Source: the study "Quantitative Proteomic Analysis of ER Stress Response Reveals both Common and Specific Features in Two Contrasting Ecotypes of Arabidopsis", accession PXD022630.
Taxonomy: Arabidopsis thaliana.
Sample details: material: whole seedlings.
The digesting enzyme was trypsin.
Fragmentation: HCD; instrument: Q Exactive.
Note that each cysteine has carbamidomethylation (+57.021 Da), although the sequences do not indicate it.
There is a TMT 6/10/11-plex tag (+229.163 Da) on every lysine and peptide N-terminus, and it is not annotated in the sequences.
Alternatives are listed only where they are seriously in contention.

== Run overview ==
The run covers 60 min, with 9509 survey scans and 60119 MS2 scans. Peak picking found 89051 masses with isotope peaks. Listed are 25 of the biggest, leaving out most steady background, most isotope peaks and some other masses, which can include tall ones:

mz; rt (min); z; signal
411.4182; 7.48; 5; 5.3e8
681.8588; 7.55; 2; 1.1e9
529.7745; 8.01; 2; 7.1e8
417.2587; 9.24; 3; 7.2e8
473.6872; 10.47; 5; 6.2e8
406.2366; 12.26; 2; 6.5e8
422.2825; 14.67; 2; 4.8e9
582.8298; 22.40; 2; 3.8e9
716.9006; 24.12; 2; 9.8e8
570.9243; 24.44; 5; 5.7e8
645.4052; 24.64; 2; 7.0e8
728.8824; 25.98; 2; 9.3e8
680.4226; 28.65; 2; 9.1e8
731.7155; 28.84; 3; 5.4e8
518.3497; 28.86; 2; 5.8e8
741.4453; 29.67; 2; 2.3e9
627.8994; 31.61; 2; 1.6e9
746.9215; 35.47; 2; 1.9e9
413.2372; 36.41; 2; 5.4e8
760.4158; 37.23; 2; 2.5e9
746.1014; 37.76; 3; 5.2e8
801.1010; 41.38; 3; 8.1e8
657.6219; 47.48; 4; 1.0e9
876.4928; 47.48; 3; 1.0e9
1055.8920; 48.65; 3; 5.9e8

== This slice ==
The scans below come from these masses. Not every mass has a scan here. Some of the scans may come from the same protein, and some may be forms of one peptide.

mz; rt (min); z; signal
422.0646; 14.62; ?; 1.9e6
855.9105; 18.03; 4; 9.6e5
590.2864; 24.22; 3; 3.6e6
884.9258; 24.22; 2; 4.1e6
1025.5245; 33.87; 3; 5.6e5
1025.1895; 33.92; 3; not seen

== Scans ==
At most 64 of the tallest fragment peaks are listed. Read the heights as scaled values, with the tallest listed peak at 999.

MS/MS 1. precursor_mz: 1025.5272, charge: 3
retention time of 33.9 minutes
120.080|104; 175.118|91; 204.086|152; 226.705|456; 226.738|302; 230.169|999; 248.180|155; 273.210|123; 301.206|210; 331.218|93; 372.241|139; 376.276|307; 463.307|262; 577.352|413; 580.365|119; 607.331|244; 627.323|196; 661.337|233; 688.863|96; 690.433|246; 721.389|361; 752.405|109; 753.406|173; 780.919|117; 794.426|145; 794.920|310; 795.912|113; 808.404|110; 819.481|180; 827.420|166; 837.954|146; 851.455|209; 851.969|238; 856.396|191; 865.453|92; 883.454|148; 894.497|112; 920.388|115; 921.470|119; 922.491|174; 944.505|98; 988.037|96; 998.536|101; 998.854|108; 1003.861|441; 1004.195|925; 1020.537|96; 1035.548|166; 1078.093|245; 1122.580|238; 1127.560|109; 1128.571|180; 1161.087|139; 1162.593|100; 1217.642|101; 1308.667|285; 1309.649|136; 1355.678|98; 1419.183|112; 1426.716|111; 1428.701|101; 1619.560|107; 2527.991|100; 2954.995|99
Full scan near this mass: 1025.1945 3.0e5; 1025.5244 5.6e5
Peak annotations:
y1	376.276
y2	463.307
y3	577.352
y4	690.433
y5	819.481
y7	1035.548
y8	1122.580
y9	1308.667
b1	301.206
b2	372.241
b7	920.388
b9++	688.863
b12++	883.454
b5-CH4SO	627.323
b7-CH4SO	856.396
a1	273.210
p-CH4SO+++	1003.861
immonium F	120.080
tag ion	230.169
p-CH4SO+++ M+1	1004.195
y9 M+1	1309.649
Peptide: AAGM(ox)DNDKVEFLWSSEEINSK picked at isotope +1 (confidence 99%)
Source protein: Tyrosine--tRNA ligase 1, cytoplasmic (At2g33840, Q8S9J2)

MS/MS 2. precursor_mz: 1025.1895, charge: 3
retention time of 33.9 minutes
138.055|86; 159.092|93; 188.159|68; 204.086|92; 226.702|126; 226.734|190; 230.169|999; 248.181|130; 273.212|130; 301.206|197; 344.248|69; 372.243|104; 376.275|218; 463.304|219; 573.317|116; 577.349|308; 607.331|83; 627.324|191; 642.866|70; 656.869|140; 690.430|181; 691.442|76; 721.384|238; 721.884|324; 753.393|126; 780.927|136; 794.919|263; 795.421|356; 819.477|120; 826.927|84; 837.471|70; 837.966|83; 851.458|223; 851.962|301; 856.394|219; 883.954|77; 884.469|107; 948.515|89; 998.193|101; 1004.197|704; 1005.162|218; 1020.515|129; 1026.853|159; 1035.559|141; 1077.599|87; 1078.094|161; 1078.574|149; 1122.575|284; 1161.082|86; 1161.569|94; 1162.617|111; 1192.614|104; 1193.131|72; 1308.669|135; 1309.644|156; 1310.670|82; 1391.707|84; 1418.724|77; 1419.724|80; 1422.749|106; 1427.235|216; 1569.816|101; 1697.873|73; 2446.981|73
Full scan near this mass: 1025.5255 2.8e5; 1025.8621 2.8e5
Peak annotations:
y1	376.275
y2	463.304
y3	577.349
y4	690.430
y5	819.477
y6	948.515
y7	1035.559
y8	1122.575
y9	1308.669
y12	1697.873
y14++	1077.599
b1	301.206
b2	372.243
b10++	753.393
b11++	826.927
b17++	1192.614
b5-CH4SO	627.324
b7-CH4SO	856.394
a1	273.212
a2	344.248
immonium W	159.092
tag ion	230.169
y4 M+1	691.442
y14++ M+1	1078.094
b17++ M+1	1193.131
Peptide: AAGM(ox)DNDKVEFLWSSEEINSK (confidence 99%)
Source protein: Tyrosine--tRNA ligase 1, cytoplasmic (At2g33840, Q8S9J2)

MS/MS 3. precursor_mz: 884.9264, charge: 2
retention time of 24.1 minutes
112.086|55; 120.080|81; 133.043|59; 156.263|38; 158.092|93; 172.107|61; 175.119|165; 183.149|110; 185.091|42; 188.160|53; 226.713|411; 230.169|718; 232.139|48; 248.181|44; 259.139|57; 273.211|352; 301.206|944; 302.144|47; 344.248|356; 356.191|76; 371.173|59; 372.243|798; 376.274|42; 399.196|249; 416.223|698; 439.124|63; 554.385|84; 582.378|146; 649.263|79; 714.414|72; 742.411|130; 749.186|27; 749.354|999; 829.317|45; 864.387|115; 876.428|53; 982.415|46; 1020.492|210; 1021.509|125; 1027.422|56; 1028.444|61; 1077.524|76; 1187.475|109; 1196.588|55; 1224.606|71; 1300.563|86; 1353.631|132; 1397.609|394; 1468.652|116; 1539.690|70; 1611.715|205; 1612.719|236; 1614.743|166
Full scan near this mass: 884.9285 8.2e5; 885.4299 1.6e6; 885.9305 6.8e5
Peak annotations:
y1	175.119
y2	232.139
y4	416.223
y7	749.354
y8	864.387
y10	1187.475
y11	1300.563
y12	1397.609
y13	1468.652
b1	301.206
b2	372.243
b4	582.378
b5	742.411
b7	1020.492
b8	1077.524
b10	1353.631
y1-NH3	158.092
y3-NH3	302.144
y4-NH3	399.196
a1	273.211
a2	344.248
a4	554.385
a5	714.414
internal PS	185.091
internal PIC	371.173
internal CYD	439.124
internal PICYD	649.263
immonium R-NH3	112.086
immonium F	120.080
immonium C(cam)	133.043
tag ion	230.169
b7 M+1	1021.509
Peptide: AAPICYDGFEPSGR (confidence 99%)
Source protein: Tyrosine--tRNA ligase 1, cytoplasmic (At2g33840, Q8S9J2)

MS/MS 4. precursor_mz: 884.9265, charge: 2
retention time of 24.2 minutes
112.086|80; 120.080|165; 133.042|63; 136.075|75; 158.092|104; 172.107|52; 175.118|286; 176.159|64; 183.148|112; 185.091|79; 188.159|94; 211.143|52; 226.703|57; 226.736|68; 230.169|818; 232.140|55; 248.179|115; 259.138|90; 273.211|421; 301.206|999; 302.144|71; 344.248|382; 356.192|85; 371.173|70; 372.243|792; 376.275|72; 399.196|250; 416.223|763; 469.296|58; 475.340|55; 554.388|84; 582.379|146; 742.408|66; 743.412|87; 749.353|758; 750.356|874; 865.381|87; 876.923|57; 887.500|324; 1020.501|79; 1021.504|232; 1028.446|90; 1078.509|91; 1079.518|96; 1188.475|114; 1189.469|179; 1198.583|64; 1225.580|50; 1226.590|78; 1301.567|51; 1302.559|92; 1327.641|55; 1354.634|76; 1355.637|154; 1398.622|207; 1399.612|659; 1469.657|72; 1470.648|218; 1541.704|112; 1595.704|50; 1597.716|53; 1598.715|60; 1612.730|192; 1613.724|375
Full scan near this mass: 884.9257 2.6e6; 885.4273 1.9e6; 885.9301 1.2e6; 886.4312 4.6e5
The same precursor as scan 3 and at about the same time. Recurring here: scan 3's b2, b4, b5, b7, y1, y2, y4 and y7.
Peak annotations:
y1	175.118
y2	232.140
y4	416.223
y7	749.353
b1	301.206
b2	372.243
b3	469.296
b4	582.379
b5	742.408
b7	1020.501
y1-NH3	158.092
y3-NH3	302.144
y4-NH3	399.196
a1	273.211
a2	344.248
a4	554.388
internal PI-CO	183.148
internal PS	185.091
internal PI	211.143
internal PIC	371.173
immonium R-NH3	112.086
immonium F	120.080
immonium C(cam)	133.042
immonium Y	136.075
tag ion	230.169
Peptide: AAPICYDGFEPSGR (confidence 99%)
Source protein: Tyrosine--tRNA ligase 1, cytoplasmic (At2g33840, Q8S9J2)

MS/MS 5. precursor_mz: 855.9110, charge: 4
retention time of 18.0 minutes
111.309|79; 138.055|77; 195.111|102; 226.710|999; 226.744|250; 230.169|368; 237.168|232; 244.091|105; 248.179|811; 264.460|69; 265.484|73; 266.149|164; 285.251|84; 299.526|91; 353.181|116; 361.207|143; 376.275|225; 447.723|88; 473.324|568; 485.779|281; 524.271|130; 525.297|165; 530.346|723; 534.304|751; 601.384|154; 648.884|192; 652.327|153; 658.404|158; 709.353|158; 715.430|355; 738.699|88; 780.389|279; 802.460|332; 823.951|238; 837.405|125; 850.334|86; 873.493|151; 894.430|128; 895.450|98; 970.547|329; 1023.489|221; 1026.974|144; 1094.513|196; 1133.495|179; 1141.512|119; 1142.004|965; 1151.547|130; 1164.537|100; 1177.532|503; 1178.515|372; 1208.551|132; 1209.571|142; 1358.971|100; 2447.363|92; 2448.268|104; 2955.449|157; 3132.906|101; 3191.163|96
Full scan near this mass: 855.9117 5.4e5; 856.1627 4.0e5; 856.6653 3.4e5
Peak annotations: no assignments
Peptide: unassigned

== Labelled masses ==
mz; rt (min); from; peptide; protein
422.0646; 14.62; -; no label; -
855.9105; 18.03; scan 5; no label; -
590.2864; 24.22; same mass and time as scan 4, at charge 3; AAPICYDGFEPSGR; At2g33840
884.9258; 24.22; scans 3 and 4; AAPICYDGFEPSGR; At2g33840
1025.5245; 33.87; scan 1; AAGM(ox)DNDKVEFLWSSEEINSK picked at isotope +1; At2g33840
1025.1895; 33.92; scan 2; AAGM(ox)DNDKVEFLWSSEEINSK; At2g33840

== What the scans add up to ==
- Scans 1, 2, 3 and 4: 2 peptides of Tyrosine--tRNA ligase 1, cytoplasmic (At2g33840, Q8S9J2). These scans cover residues 67-80 and 138-158 of its 385 residues.